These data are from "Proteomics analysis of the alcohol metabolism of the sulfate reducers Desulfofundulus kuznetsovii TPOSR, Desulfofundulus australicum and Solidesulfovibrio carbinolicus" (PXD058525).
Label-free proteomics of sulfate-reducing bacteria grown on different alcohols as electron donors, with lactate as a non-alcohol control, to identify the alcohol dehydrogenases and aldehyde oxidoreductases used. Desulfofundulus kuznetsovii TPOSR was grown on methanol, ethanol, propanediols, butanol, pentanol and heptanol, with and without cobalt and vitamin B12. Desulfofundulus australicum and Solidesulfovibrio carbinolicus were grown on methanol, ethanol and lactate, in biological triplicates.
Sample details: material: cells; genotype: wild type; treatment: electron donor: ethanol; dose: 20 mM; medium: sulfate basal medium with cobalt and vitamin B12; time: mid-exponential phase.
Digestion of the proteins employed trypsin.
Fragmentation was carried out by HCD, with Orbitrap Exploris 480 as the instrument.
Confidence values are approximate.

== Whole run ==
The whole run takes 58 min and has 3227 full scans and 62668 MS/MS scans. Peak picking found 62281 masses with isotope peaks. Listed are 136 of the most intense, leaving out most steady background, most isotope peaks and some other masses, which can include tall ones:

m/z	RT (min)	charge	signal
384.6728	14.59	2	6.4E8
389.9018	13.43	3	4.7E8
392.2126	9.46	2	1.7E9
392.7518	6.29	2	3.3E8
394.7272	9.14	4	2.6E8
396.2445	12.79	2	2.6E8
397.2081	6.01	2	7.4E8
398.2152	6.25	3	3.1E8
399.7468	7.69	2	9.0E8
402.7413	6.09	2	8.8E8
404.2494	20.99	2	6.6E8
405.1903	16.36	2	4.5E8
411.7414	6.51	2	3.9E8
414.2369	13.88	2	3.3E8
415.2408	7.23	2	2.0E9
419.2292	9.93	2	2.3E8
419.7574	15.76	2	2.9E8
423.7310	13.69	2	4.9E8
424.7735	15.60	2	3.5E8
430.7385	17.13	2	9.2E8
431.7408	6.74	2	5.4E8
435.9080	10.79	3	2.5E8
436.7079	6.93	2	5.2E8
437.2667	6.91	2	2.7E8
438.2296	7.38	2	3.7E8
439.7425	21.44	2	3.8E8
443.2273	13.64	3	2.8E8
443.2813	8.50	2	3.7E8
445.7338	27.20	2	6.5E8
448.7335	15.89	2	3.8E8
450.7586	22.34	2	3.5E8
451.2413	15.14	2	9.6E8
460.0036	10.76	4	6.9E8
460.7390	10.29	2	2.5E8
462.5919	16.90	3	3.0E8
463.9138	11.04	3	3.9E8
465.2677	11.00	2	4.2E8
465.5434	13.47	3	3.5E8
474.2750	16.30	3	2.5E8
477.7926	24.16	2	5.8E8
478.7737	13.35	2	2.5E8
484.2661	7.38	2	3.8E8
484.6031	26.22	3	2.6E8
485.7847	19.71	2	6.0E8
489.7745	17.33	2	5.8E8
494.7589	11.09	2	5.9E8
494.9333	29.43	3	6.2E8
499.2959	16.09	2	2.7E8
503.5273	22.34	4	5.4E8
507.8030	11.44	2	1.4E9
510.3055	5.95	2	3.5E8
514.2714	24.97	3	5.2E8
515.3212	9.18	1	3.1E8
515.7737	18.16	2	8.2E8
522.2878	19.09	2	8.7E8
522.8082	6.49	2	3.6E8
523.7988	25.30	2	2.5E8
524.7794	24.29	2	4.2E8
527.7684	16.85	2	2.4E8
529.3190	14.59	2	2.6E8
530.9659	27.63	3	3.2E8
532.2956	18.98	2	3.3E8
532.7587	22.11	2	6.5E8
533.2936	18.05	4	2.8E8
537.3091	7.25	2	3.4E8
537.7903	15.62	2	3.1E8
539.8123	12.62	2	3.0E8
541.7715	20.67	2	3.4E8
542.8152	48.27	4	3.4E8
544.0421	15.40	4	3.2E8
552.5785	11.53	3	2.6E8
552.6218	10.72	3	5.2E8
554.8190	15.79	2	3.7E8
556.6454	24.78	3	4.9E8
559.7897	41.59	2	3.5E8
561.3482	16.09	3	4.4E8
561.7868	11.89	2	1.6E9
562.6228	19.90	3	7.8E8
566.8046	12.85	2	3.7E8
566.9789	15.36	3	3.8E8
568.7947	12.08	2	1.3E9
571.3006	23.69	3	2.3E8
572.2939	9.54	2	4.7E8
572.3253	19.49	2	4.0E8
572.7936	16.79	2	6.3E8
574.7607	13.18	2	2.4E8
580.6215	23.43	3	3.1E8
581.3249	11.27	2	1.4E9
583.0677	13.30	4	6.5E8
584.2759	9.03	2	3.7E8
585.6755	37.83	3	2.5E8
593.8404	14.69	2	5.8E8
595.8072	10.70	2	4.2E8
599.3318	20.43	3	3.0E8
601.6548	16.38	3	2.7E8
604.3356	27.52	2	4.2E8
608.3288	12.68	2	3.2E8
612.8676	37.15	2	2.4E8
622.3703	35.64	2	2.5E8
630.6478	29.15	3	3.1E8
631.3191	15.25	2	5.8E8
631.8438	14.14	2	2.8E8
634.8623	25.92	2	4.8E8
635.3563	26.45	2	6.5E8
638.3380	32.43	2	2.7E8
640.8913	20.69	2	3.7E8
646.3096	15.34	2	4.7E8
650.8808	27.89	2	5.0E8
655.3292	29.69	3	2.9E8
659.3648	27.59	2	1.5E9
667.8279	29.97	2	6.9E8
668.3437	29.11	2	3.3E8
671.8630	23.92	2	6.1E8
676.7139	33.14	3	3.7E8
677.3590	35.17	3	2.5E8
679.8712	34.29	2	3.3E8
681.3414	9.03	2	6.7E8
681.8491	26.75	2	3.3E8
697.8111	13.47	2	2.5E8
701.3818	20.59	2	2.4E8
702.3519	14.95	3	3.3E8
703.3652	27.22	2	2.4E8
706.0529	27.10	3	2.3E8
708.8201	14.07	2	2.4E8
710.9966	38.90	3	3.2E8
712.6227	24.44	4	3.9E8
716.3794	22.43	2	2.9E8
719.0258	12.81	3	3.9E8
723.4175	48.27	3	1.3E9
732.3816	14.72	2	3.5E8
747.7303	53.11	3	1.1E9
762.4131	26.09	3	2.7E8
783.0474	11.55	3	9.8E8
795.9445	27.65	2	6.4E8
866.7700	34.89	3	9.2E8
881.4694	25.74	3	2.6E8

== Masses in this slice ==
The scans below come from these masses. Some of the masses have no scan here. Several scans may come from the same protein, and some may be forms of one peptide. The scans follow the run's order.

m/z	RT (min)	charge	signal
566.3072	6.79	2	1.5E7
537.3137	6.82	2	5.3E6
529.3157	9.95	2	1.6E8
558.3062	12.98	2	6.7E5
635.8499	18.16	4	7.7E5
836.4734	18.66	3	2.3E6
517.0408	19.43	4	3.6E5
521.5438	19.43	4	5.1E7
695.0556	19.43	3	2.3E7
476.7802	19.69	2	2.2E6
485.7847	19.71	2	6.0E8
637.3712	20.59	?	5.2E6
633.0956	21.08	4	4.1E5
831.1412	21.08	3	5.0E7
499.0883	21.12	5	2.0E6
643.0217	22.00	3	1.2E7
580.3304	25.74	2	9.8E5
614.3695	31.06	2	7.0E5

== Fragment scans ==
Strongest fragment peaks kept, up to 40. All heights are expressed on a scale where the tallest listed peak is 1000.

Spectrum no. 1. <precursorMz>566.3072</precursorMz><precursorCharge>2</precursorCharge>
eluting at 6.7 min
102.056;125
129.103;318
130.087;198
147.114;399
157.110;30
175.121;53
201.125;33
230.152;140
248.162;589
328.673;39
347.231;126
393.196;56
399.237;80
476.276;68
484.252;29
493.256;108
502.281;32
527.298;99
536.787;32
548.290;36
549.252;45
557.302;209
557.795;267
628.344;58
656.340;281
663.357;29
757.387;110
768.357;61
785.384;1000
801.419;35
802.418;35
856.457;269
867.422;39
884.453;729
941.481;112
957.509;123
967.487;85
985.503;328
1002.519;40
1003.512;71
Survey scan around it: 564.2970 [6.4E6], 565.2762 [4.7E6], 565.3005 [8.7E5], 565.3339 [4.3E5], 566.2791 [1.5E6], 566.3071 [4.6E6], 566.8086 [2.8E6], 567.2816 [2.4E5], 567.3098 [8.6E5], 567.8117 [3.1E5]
Peak annotations: 147.114 = y1; 248.162 = y2; 347.231 = y3; 476.276 = y4; 399.237 = b3; 527.298 = b4; 656.340 = b5; 328.673 = b5 2+; 785.384 = b6; 393.196 = b6 2+; 884.453 = b7; 985.503 = b8; 493.256 = b8 2+; 129.103 = y1-H2O; 130.087 = y1-NH3; 230.152 = y2-H2O; 768.357 = b6-NH3; 867.422 = b7-NH3; 967.487 = b8-H2O; 484.252 = b8-H2O 2+; 628.344 = a5; 757.387 = a6; 856.457 = a7; 957.509 = a8; 557.302 = precursor-H2O 2+; 557.795 = precursor-NH3 2+; 201.125 = internal-VT; 102.056 = imm E
Best candidate: RLEQEEVTK
Estimated confidence: 0.99
Other candidates: none
From: Co-chaperonin GroES (groES, A0A4P6HPJ2, Solidesulfovibrio carbinolicus)

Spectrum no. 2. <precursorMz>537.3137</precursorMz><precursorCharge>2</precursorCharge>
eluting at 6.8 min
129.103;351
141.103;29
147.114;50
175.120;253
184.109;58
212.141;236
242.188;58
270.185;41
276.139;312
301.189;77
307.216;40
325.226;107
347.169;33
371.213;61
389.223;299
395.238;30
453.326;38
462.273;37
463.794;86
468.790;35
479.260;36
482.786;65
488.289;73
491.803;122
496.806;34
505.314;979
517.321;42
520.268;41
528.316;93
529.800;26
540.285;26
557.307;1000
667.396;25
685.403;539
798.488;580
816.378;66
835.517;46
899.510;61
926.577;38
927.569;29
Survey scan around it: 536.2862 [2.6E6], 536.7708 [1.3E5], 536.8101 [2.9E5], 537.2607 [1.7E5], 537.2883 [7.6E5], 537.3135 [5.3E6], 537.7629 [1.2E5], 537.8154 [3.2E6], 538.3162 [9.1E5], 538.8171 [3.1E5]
Peak annotations: 175.120 = y1; 347.169 = y3; 557.307 = y5; 685.403 = y6; 798.488 = y7; 926.577 = y8; 463.794 = y8 2+; 276.139 = b2; 389.223 = b3; 517.321 = b4; 899.510 = b8; 540.285 = y5-NH3; 667.396 = y6-H2O; 212.141 = b2-CH4SO; 325.226 = b3-CH4SO; 371.213 = b3-H2O; 505.314 = precursor-CH4SO 2+; 242.188 = internal-KL
Best candidate: M(+15.99)KLKPLGDR
Estimated confidence: 0.99
Other candidates: none
From: Co-chaperonin GroES (groES, A0A4P6HPJ2, Solidesulfovibrio carbinolicus)

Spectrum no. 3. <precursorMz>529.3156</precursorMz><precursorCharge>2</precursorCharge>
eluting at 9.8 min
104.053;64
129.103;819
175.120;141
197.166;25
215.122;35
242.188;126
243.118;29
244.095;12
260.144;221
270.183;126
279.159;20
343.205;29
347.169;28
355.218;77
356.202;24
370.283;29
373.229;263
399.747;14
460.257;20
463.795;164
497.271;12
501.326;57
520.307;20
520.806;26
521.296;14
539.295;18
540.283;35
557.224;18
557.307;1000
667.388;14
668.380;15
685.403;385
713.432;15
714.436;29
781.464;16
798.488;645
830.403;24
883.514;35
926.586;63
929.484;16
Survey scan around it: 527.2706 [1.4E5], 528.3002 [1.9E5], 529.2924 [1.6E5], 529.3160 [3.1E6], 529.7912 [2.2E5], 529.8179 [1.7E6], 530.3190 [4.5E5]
Against scan 2, the neutral mass is about 16.00 Da lighter. Recurring here: that scan's y1, y3, y5, y6, y7, y8 and y8 2+. Shifted by that mass: that scan's b2 to 260.144, b3 to 373.229, b4 to 501.326, b8 to 883.514.
Peak annotations: 175.120 = y1; 347.169 = y3; 460.257 = y4; 557.307 = y5; 279.159 = y5 2+; 685.403 = y6; 343.205 = y6 2+; 798.488 = y7; 399.747 = y7 2+; 926.586 = y8; 463.795 = y8 2+; 260.144 = b2; 373.229 = b3; 501.326 = b4; 883.514 = b8; 539.295 = y5-H2O; 540.283 = y5-NH3; 667.388 = y6-H2O; 668.380 = y6-NH3; 781.464 = y7-NH3; 243.118 = b2-NH3; 355.218 = b3-H2O; 356.202 = b3-NH3; 520.307 = precursor-H2O 2+; 520.806 = precursor-NH3 2+; 242.188 = internal-KL; 370.283 = internal-KLK; 104.053 = imm M
Best candidate: MKLKPLGDR
Estimated confidence: 0.99
Other candidates: none
From: Co-chaperonin GroES (groES, A0A4P6HPJ2, Solidesulfovibrio carbinolicus)

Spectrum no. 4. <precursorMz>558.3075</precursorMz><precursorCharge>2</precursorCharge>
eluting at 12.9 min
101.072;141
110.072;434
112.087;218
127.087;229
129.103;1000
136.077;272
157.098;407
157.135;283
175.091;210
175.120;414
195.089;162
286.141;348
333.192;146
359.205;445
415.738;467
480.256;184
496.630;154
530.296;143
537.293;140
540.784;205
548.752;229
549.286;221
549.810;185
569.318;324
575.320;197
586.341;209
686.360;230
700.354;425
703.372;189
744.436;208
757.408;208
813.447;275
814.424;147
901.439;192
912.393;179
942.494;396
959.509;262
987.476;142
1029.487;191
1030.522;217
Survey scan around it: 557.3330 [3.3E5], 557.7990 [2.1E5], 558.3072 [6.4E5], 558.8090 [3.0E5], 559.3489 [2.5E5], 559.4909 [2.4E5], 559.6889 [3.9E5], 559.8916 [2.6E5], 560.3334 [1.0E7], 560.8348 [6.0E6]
Peak annotations: 175.120 = y1; 359.205 = y3; 586.341 = y5; 415.738 = y7 2+; 959.509 = y8; 480.256 = y8 2+; 157.098 = b2; 286.141 = b3; 757.408 = b7; 569.318 = y5-NH3; 700.354 = y6-NH3; 813.447 = y7-NH3; 942.494 = y8-NH3; 129.103 = a2; 112.087 = imm R-NH3
Best candidate: GVELMARPSR
Estimated confidence: 0.85
Other candidates: none
From: Diadenylate cyclase (dacA, A0A4P6HP72, Solidesulfovibrio carbinolicus)

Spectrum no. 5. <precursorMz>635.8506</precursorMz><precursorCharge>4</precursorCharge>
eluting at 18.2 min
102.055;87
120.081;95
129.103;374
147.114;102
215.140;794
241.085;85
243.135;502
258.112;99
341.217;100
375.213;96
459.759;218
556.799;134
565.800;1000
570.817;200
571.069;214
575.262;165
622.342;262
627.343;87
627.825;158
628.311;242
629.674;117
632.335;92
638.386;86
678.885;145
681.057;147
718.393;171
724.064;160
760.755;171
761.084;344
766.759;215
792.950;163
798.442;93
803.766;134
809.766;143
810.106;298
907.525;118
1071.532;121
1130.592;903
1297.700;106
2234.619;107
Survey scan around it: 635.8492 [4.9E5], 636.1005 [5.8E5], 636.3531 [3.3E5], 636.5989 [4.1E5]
Peak annotations: 147.114 = y1; 375.213 = y3; 632.335 = y5; 459.759 = y8 2+; 1130.592 = y10; 565.800 = y10 2+; 622.342 = y11 2+; 678.885 = y12 2+; 681.057 = y19 3+; 724.064 = y20 3+; 766.759 = y21 3+; 809.766 = y22 3+; 243.135 = b2; 1071.532 = b10; 1297.700 = b12; 129.103 = y1-H2O; 556.799 = y10-H2O 2+; 215.140 = a2; 258.112 = internal-EQ; 341.217 = internal-GGII; 102.055 = imm E; 810.106 = y22 3+ iso1
Best candidate: LEQEEVTKGGIIIPDSAKEKPMK
Estimated confidence: 0.99
Other candidates: none
From: Co-chaperonin GroES (groES, A0A4P6HPJ2, Solidesulfovibrio carbinolicus)

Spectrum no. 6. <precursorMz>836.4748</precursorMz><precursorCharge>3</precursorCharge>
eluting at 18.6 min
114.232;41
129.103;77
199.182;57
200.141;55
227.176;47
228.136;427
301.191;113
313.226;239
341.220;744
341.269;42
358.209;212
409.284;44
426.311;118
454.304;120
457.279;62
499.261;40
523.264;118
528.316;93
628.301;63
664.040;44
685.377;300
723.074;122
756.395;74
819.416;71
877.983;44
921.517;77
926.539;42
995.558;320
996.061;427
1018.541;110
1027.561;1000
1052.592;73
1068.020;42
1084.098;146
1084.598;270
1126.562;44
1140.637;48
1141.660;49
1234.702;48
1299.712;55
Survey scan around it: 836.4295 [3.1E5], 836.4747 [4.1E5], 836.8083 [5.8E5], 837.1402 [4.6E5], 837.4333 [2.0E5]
Peak annotations: 301.191 = y3; 358.209 = y4; 457.279 = y5; 528.316 = y6; 926.539 = y10; 921.517 = y18 2+; 1027.561 = y20 2+; 1084.098 = y21 2+; 1140.637 = y22 2+; 228.136 = b3; 341.220 = b4; 454.304 = b5; 129.103 = y1-H2O; 995.558 = y20-CH4SO 2+; 1018.541 = y20-H2O 2+; 200.141 = a3; 313.226 = a4; 426.311 = a5; 199.182 = internal-II-CO; 227.176 = internal-II; 996.061 = y20-CH4SO 2+ iso1; 1084.598 = y21 2+ iso1
Best candidate: GGIIIPDSAKEKPM(+15.99)KGEVIAVGPGK
Estimated confidence: 0.90
Other candidates: none
From: Co-chaperonin GroES (groES, A0A4P6HPJ2, Solidesulfovibrio carbinolicus)

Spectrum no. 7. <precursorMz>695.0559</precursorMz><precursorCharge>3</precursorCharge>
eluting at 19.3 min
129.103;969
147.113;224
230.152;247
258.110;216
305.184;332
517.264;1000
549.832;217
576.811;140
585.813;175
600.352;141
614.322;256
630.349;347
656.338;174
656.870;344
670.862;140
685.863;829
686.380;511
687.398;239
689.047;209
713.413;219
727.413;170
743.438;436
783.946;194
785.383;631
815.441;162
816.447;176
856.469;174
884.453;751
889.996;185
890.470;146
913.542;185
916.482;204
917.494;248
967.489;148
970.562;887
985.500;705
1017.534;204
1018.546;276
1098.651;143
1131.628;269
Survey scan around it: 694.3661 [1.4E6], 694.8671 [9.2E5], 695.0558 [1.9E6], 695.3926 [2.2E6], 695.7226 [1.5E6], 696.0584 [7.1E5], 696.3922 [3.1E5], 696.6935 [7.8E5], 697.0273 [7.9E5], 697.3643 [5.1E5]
Against scan 1, this peptide measures about 951.55 Da heavier. The peaks in common include that scan's b5, b6, b7, b8 and y1.
Peak annotations: 147.113 = y1; 305.184 = y3; 517.264 = y5; 630.349 = y6; 743.438 = y7; 913.542 = y9; 970.562 = y10; 1098.651 = y11; 549.832 = y11 2+; 600.352 = y12 2+; 656.338 = b5; 785.383 = b6; 884.453 = b7; 985.500 = b8; 585.813 = b10 2+; 614.322 = b11 2+; 670.862 = b12 2+; 727.413 = b13 2+; 783.946 = b14 2+; 889.996 = b16 2+; 129.103 = y1-H2O; 967.489 = b8-H2O; 576.811 = b10-H2O 2+; 689.047 = precursor-H2O 3+; 230.152 = internal-TK; 258.110 = internal-EQ
Best candidate: RLEQEEVTKGGIIIPDSAK
Estimated confidence: 0.99
Other candidates: none
From: Co-chaperonin GroES (groES, A0A4P6HPJ2, Solidesulfovibrio carbinolicus)

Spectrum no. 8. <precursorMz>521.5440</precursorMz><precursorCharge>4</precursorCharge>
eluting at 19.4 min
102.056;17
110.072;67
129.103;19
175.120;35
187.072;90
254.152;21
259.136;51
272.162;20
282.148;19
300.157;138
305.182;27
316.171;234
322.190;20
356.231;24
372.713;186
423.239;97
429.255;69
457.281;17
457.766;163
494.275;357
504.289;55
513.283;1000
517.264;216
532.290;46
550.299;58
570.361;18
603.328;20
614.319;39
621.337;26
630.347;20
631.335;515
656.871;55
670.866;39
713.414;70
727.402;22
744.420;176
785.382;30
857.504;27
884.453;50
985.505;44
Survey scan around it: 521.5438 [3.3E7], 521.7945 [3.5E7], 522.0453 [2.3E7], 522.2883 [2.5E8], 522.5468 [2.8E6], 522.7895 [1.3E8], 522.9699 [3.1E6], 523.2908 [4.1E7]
The same neutral mass as scan 7, in a different charge state and at about the same time. The peaks in common include scan 7's b7, b8, b11 2+, b12 2+, b13 2+, y3, y5 and y6.
Peak annotations: 305.182 = y3; 517.264 = y5; 259.136 = y5 2+; 630.347 = y6; 785.382 = b6; 884.453 = b7; 985.505 = b8; 614.319 = b11 2+; 670.866 = b12 2+; 727.402 = b13 2+; 129.103 = y1-H2O; 102.056 = imm E
Best candidate: RLEQEEVTKGGIIIPDSAK
Estimated confidence: 0.90
Other candidates: none
From: Co-chaperonin GroES (groES, A0A4P6HPJ2, Solidesulfovibrio carbinolicus)
Probable co-eluting peptide: EGLLHATFR, 2+, precursor 522.29. Ions: 175.120 = y1; 187.072 = b2; 300.157 = b3; 322.190 = y2; 423.239 = y3; 494.275 = y4; 550.299 = b5; 621.337 = b6; 631.335 = y5; 744.420 = y6; 857.504 = y7

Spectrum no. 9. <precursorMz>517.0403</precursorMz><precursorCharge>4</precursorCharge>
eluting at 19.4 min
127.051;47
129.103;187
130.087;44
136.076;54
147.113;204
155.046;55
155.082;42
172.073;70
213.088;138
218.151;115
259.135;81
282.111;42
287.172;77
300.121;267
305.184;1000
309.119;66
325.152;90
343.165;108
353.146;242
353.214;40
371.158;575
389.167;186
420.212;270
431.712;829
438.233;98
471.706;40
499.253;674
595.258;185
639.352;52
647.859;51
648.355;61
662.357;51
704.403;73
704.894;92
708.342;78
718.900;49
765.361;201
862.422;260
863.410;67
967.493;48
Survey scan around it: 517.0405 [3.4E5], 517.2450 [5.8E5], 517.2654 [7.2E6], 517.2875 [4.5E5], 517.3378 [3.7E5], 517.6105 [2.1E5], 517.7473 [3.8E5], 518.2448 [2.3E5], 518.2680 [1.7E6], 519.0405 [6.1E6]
Peak annotations: none made
Best candidate: unassigned

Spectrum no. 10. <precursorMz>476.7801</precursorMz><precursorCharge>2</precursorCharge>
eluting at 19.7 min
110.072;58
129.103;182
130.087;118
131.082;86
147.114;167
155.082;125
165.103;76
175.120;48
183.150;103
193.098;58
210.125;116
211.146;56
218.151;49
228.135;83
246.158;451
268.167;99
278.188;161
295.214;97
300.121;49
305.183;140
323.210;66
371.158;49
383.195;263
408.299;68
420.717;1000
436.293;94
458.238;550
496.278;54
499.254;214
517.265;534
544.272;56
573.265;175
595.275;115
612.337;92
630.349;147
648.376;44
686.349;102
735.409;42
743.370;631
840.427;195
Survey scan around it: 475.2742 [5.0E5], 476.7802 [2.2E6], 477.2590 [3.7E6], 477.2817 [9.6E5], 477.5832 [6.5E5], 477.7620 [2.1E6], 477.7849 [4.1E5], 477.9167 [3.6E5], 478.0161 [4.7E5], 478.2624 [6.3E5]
Peak annotations: none made
Best candidate: no reliable match

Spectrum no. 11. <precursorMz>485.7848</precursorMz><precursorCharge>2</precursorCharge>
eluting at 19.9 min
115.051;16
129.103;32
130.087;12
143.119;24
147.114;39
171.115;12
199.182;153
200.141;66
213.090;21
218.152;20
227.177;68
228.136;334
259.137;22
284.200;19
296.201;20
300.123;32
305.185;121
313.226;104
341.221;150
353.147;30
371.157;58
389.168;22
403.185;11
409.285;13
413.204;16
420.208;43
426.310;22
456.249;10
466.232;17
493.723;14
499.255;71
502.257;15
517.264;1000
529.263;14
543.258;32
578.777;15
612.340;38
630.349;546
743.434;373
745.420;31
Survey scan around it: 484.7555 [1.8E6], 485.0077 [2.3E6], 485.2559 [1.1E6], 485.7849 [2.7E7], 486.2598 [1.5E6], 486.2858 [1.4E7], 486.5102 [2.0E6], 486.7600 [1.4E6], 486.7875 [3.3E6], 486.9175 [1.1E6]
Against scan 7, the neutral mass is about 1112.59 Da lighter. Shared peaks include that scan's y1, y3, y5, y6 and y7.
Peak annotations: 147.114 = y1; 218.152 = y2; 305.185 = y3; 420.208 = y4; 517.264 = y5; 259.137 = y5 2+; 630.349 = y6; 743.434 = y7; 115.051 = b2; 228.136 = b3; 341.221 = b4; 129.103 = y1-H2O; 130.087 = y1-NH3; 403.185 = y4-NH3; 499.255 = y5-H2O; 612.340 = y6-H2O; 200.141 = a3; 313.226 = a4; 143.119 = internal-GI-CO; 171.115 = internal-GI; 199.182 = internal-II-CO; 213.090 = internal-PD; 227.177 = internal-II; 284.200 = internal-GII; 300.123 = internal-PDS; 371.157 = internal-PDSA; 413.204 = internal-IPDS
Best candidate: GGIIIPDSAK
Estimated confidence: 0.99
Other candidates: none
From: Co-chaperonin GroES (groES, A0A4P6HPJ2, Solidesulfovibrio carbinolicus)

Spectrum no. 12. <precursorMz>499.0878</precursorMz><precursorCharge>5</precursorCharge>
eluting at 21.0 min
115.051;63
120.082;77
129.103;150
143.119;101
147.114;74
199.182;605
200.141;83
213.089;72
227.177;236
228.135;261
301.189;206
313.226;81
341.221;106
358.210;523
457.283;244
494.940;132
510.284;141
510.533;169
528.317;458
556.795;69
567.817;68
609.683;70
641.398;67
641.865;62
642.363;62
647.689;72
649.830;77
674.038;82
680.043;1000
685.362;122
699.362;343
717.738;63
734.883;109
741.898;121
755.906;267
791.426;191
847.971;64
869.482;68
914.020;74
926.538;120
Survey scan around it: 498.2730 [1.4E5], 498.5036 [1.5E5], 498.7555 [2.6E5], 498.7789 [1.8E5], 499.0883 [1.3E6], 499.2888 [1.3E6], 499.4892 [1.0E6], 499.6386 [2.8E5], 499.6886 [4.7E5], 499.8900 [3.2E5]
Relative to scan 6, the neutral mass is about 16.00 Da lighter. Shared peaks include that scan's b3, b4, y3, y4, y5, y6 and y10.
Peak annotations: 147.114 = y1; 301.189 = y3; 358.210 = y4; 457.283 = y5; 528.317 = y6; 641.398 = y7; 926.538 = y10; 641.865 = y13 2+; 647.689 = y19 3+; 680.043 = y20 3+; 717.738 = y21 3+; 115.051 = b2; 228.135 = b3; 341.221 = b4; 129.103 = y1-H2O; 200.141 = a3; 313.226 = a4; 199.182 = internal-II-CO; 213.089 = internal-PD; 227.177 = internal-II; 642.363 = y13 2+ iso1
Best candidate: GGIIIPDSAKEKPMKGEVIAVGPGK
Estimated confidence: 0.99
Other candidates: none
From: Co-chaperonin GroES (groES, A0A4P6HPJ2, Solidesulfovibrio carbinolicus)

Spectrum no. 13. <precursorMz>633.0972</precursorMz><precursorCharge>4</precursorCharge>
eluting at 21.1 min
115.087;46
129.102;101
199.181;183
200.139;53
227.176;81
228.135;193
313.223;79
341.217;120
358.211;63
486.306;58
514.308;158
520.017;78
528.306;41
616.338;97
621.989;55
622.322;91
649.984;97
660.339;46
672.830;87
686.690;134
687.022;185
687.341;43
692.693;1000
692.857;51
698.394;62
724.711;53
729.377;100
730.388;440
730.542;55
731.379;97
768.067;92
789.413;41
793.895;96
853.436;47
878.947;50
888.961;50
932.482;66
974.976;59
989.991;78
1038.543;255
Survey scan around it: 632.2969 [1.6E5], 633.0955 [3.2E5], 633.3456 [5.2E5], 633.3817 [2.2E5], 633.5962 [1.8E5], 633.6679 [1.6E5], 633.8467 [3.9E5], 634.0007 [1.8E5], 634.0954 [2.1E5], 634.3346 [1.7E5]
Peak annotations: 358.211 = y4; 528.306 = y6; 789.413 = y15 2+; 853.436 = y16 2+; 888.961 = y17 2+; 932.482 = y18 2+; 621.989 = y18 3+; 989.991 = y19 2+; 660.339 = y19 3+; 1038.543 = y20 2+; 692.693 = y20 3+; 730.388 = y21 3+; 768.067 = y22 3+; 228.135 = b3; 341.217 = b4; 724.711 = b21 3+; 129.102 = y1-H2O; 200.139 = a3; 313.223 = a4; 199.181 = internal-II-CO; 227.176 = internal-II; 622.322 = y18 3+ iso1
Best candidate: GGIIIPDSAKEKPMKGEVIAVGPGK with a calcium ion in place of two protons (+37.947 Da) (unlocalised)
Estimated confidence: 0.40
Other candidates: none
From: Co-chaperonin GroES (groES, A0A4P6HPJ2, Solidesulfovibrio carbinolicus), if the peptide is right

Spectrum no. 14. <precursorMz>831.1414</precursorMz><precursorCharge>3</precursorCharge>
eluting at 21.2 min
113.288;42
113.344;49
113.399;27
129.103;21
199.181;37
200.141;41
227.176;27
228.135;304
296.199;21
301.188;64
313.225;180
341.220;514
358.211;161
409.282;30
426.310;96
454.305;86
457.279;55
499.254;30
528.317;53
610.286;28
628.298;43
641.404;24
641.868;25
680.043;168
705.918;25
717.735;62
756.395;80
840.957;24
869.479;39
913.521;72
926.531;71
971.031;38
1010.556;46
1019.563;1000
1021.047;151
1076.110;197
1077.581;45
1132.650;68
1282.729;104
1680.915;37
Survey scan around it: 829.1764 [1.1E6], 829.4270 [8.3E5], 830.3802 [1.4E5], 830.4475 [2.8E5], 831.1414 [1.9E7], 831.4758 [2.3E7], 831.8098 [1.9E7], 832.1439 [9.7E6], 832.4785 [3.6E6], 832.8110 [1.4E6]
The same neutral mass as scan 12, at another charge and at about the same time. The peaks in common include that scan's b4, y3, y4, y5, y6, y7, y10 and y13 2+.
Peak annotations: 301.188 = y3; 358.211 = y4; 457.279 = y5; 528.317 = y6; 641.404 = y7; 926.531 = y10; 1282.729 = y13; 641.868 = y13 2+; 705.918 = y14 2+; 913.521 = y18 2+; 971.031 = y19 2+; 1019.563 = y20 2+; 1076.110 = y21 2+; 1132.650 = y22 2+; 228.135 = b3; 341.220 = b4; 454.305 = b5; 129.103 = y1-H2O; 1010.556 = y20-H2O 2+; 200.141 = a3; 313.225 = a4; 426.310 = a5; 199.181 = internal-II-CO; 227.176 = internal-II; 499.254 = internal-PDSAK; 628.298 = internal-PDSAKE
Best candidate: GGIIIPDSAKEKPMKGEVIAVGPGK
Estimated confidence: 0.99
Other candidates: none
From: Co-chaperonin GroES (groES, A0A4P6HPJ2, Solidesulfovibrio carbinolicus)

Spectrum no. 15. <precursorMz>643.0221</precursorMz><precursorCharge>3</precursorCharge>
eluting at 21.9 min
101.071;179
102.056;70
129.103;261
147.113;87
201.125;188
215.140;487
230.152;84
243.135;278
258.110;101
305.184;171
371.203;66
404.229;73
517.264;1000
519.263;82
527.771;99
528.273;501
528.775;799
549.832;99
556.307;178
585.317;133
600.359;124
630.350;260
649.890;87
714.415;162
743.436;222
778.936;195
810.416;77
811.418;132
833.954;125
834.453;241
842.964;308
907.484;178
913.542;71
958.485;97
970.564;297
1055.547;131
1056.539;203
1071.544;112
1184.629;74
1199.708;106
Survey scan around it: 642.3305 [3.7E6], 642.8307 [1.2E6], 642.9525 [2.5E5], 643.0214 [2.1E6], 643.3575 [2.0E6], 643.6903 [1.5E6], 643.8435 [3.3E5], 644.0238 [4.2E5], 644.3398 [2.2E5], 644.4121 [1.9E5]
Compared with scan 7, this peptide measures about 156.10 Da lighter. Shared peaks include scan 7's y3, y5, y6, y7, y9, y10, y11 2+ and y12 2+.
Peak annotations: 147.113 = y1; 305.184 = y3; 517.264 = y5; 630.350 = y6; 743.436 = y7; 913.542 = y9; 970.564 = y10; 549.832 = y11 2+; 1199.708 = y12; 600.359 = y12 2+; 649.890 = y13 2+; 714.415 = y14 2+; 778.936 = y15 2+; 842.964 = y16 2+; 907.484 = y17 2+; 243.135 = b2; 1071.544 = b10; 1184.629 = b11; 129.103 = y1-H2O; 201.125 = y2-NH3; 833.954 = y16-H2O 2+; 834.453 = y16-NH3 2+; 215.140 = a2; 230.152 = internal-TK; 258.110 = internal-EQ; 101.071 = imm Q; 102.056 = imm E
Best candidate: LEQEEVTKGGIIIPDSAK
Estimated confidence: 0.99
Other candidates: none
From: Co-chaperonin GroES (groES, A0A4P6HPJ2, Solidesulfovibrio carbinolicus)

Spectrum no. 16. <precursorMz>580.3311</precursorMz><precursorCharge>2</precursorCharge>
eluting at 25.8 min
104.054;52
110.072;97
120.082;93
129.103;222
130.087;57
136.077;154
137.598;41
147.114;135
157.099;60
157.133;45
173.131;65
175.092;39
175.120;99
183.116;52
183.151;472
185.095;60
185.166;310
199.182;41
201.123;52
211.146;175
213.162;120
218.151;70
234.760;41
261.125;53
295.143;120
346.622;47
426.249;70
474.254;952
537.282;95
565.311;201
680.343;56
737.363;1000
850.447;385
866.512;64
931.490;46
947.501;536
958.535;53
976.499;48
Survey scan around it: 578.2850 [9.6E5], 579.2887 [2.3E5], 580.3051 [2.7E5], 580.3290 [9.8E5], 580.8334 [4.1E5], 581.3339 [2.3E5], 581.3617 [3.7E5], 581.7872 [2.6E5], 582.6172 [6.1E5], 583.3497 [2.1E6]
Peak annotations: 175.120 = y1; 565.311 = y4; 680.343 = y5; 737.363 = y6; 850.447 = y7; 947.501 = y8; 474.254 = y8 2+; 213.162 = b2; 185.166 = a2; 183.151 = internal-PL-CO; 211.146 = internal-PL; 136.077 = imm Y
Best candidate: LVPLGDYVQR
Estimated confidence: 0.99
Other candidates: none
From: Diadenylate cyclase (dacA, A0A4P6HP72, Solidesulfovibrio carbinolicus)

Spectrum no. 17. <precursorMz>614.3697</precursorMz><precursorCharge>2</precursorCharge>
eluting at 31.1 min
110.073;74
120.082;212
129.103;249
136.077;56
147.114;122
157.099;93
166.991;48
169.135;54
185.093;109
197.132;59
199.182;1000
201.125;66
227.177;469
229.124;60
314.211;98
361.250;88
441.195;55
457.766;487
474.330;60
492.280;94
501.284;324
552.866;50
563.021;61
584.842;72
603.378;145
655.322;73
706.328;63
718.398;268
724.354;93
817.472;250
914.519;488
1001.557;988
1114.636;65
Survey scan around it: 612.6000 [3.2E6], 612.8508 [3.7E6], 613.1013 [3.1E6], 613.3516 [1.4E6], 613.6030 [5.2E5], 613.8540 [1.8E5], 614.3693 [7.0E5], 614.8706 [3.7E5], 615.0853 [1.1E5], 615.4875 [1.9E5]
Peak annotations: 147.114 = y1; 361.250 = y3; 474.330 = y4; 603.378 = y5; 718.398 = y6; 817.472 = y7; 914.519 = y8; 457.766 = y8 2+; 1001.557 = y9; 501.284 = y9 2+; 1114.636 = y10; 227.177 = b2; 314.211 = b3; 129.103 = y1-H2O; 492.280 = y9-H2O 2+; 199.182 = a2; 157.099 = internal-SP-CO; 169.135 = internal-PV-CO; 185.093 = internal-SP; 197.132 = internal-PV; 201.125 = internal-IS
Best candidate: LISPVDELTLK
Estimated confidence: 0.99
Other candidates: none
From: Diadenylate cyclase (dacA, A0A4P6HP72, Solidesulfovibrio carbinolicus)

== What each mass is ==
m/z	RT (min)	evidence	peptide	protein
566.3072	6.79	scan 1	RLEQEEVTK	groES
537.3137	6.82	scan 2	M(+15.99)KLKPLGDR	groES
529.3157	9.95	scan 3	MKLKPLGDR	groES
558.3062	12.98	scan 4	GVELMARPSR	dacA
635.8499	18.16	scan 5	LEQEEVTKGGIIIPDSAKEKPMK	groES
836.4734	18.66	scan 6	GGIIIPDSAKEKPM(+15.99)KGEVIAVGPGK	groES
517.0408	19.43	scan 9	unassigned	-
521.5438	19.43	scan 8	RLEQEEVTKGGIIIPDSAK	groES
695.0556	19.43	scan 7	RLEQEEVTKGGIIIPDSAK	groES
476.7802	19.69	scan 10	unassigned	-
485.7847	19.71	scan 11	GGIIIPDSAK	groES
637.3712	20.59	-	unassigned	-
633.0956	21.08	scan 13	GGIIIPDSAKEKPMKGEVIAVGPGK with a calcium ion in place of two protons (+37.947 Da); the site is not settled (only a guess)	groES, if the peptide is right
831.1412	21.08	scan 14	GGIIIPDSAKEKPMKGEVIAVGPGK	groES
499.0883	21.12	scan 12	GGIIIPDSAKEKPMKGEVIAVGPGK	groES
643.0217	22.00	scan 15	LEQEEVTKGGIIIPDSAK	groES
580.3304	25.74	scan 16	LVPLGDYVQR	dacA
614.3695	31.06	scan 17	LISPVDELTLK	dacA

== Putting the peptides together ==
- Scans 1, 2, 3, 5, 6, 7, 8, 11, 12, 14 and 15: 7 peptides of Co-chaperonin GroES (groES, A0A4P6HPJ2, Solidesulfovibrio carbinolicus). These scans cover residues 1-9 and 14-47 of its 96 residues. Scan 13 may belong here too.
- Scans 4, 16 and 17: 3 peptides of Diadenylate cyclase (dacA, A0A4P6HP72, Solidesulfovibrio carbinolicus). These scans cover residues 135-154 and 234-244 of its 255 residues.